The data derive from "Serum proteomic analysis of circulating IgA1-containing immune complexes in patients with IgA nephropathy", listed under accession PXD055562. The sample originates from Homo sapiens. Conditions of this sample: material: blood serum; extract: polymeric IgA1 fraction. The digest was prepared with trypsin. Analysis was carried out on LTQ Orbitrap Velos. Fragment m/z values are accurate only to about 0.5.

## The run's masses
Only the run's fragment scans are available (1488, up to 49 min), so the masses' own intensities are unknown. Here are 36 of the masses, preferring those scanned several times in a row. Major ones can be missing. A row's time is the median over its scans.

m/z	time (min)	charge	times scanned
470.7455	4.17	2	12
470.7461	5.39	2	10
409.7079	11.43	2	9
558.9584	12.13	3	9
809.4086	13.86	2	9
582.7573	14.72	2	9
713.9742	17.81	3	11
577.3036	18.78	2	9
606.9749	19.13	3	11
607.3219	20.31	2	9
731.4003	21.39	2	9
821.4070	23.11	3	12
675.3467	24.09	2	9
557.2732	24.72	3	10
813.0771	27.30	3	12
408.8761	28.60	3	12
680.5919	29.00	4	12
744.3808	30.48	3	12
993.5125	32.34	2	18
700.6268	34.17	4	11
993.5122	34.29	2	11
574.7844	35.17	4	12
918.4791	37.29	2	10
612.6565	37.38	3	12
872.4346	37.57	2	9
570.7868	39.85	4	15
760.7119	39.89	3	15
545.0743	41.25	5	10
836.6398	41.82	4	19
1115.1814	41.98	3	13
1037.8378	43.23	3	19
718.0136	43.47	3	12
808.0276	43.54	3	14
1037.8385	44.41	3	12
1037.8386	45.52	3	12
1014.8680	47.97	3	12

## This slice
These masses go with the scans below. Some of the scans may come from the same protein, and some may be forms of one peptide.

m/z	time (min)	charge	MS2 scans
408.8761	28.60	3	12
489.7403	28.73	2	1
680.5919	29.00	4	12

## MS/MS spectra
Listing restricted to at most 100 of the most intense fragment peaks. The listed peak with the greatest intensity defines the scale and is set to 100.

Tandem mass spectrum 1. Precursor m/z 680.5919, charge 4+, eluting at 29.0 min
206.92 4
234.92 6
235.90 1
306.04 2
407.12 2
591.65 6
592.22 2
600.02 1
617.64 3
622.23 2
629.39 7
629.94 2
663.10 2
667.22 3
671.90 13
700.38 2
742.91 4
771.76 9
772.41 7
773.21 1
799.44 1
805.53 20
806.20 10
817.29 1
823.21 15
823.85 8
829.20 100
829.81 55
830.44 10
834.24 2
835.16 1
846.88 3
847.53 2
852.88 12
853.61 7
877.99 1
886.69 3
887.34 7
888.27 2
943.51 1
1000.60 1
Peaks accounted for:
m/z 206.92: a2
m/z 234.92: b2
m/z 591.65: y16^3
m/z 629.39: y17^3
m/z 742.91: y20^3
m/z 771.76: y21^3
m/z 805.53: y22^3
m/z 806.20: a8
m/z 829.20: y7
m/z 829.81: y15-NH3^2 or y15-H2O^2
m/z 834.24: b8
m/z 835.16: b8 isotope
m/z 852.88: y24^3
Peptide: YAATSQVLLPSKDVMQGTDEHVVCK (0.99)
Source protein: Immunoglobulin heavy constant mu (IGHM, P01871)

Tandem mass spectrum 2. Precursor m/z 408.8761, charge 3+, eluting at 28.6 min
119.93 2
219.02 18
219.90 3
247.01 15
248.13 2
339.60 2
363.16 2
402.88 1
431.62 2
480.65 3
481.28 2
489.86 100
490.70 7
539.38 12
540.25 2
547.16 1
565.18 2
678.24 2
Peaks accounted for:
m/z 219.02: a2
m/z 247.01: b2
m/z 363.16: y3
m/z 480.65: y8-H2O^2
m/z 489.86: y8^2
m/z 539.38: y9^2
m/z 565.18: y5
m/z 678.24: y6
Peptide: FVYHLSDLCK (0.99)
Source protein: Immunoglobulin J chain (JCHAIN, P01591)

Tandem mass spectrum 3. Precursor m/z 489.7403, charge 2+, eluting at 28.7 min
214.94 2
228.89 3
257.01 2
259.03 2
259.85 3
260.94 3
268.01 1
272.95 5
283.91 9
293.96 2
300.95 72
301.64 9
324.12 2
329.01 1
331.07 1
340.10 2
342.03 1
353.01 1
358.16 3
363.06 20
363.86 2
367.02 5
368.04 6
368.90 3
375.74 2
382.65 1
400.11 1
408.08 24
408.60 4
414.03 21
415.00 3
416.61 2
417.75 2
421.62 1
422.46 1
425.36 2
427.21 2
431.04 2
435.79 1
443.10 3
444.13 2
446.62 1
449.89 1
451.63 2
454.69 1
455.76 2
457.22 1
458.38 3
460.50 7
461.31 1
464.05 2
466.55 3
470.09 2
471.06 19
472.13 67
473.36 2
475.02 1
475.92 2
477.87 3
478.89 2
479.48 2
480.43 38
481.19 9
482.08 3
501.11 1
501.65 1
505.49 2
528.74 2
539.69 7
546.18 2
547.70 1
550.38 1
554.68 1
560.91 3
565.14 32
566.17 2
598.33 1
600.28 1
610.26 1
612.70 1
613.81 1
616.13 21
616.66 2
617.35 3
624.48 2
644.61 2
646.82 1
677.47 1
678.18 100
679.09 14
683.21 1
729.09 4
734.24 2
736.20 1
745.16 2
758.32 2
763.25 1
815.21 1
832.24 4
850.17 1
Relative to scan 2, this peptide measures about 246.14 Da lighter. Recurring here: that scan's y3, y5 and y6.
Peaks accounted for:
m/z 272.95: a2
m/z 300.95: b2
m/z 363.06: y3
m/z 408.08: y7^2
m/z 414.03: b3
m/z 415.00: b3 isotope
m/z 480.43: prec-H2O^2
m/z 565.14: y5
m/z 566.17: y5 isotope
m/z 616.13: b5
m/z 678.18: y6
m/z 679.09: y6 isotope
m/z 729.09: b6
m/z 832.24: b7
Peptide: YHLSDLCK (0.99)
Source protein: Immunoglobulin J chain (JCHAIN, P01591)

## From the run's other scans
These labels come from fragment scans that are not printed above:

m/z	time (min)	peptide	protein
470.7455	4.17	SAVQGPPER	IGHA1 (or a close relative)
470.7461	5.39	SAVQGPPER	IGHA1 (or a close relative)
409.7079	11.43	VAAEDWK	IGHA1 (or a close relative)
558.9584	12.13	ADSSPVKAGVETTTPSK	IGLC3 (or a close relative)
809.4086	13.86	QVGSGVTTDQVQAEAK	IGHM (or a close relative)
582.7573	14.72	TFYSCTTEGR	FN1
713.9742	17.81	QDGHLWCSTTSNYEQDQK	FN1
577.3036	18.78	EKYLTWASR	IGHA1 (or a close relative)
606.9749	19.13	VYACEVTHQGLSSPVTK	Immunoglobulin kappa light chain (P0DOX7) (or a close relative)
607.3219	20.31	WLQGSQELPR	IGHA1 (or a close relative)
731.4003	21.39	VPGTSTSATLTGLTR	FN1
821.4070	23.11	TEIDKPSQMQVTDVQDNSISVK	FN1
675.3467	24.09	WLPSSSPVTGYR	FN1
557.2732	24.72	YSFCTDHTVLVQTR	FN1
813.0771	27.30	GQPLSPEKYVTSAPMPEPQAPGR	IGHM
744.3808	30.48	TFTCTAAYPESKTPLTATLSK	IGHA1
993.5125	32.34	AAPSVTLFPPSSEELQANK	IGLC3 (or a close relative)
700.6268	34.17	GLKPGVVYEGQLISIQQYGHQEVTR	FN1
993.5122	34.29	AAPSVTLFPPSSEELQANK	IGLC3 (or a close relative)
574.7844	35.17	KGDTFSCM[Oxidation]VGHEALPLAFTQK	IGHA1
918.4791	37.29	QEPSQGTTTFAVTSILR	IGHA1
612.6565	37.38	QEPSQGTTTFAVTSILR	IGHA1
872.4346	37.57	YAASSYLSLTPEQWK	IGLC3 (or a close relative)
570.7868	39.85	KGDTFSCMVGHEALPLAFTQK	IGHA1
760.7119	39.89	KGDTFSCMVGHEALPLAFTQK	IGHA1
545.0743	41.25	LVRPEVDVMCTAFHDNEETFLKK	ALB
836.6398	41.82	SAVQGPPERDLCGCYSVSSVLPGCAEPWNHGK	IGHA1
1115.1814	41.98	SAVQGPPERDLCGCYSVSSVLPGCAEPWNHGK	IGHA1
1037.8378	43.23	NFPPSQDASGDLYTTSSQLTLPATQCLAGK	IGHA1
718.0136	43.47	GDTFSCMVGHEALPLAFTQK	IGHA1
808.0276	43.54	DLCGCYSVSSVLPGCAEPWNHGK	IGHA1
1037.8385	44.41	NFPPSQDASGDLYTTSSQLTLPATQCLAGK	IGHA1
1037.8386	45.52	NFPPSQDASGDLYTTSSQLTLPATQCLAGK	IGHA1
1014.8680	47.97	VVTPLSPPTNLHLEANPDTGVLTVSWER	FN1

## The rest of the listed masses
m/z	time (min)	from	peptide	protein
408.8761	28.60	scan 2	FVYHLSDLCK	JCHAIN
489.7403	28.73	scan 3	YHLSDLCK	JCHAIN
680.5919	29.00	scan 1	YAATSQVLLPSKDVMQGTDEHVVCK	IGHM

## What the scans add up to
- Scans 2 and 3: 2 peptides of Immunoglobulin J chain (JCHAIN, P01591). These scans cover residues 83-92 of its 159 residues.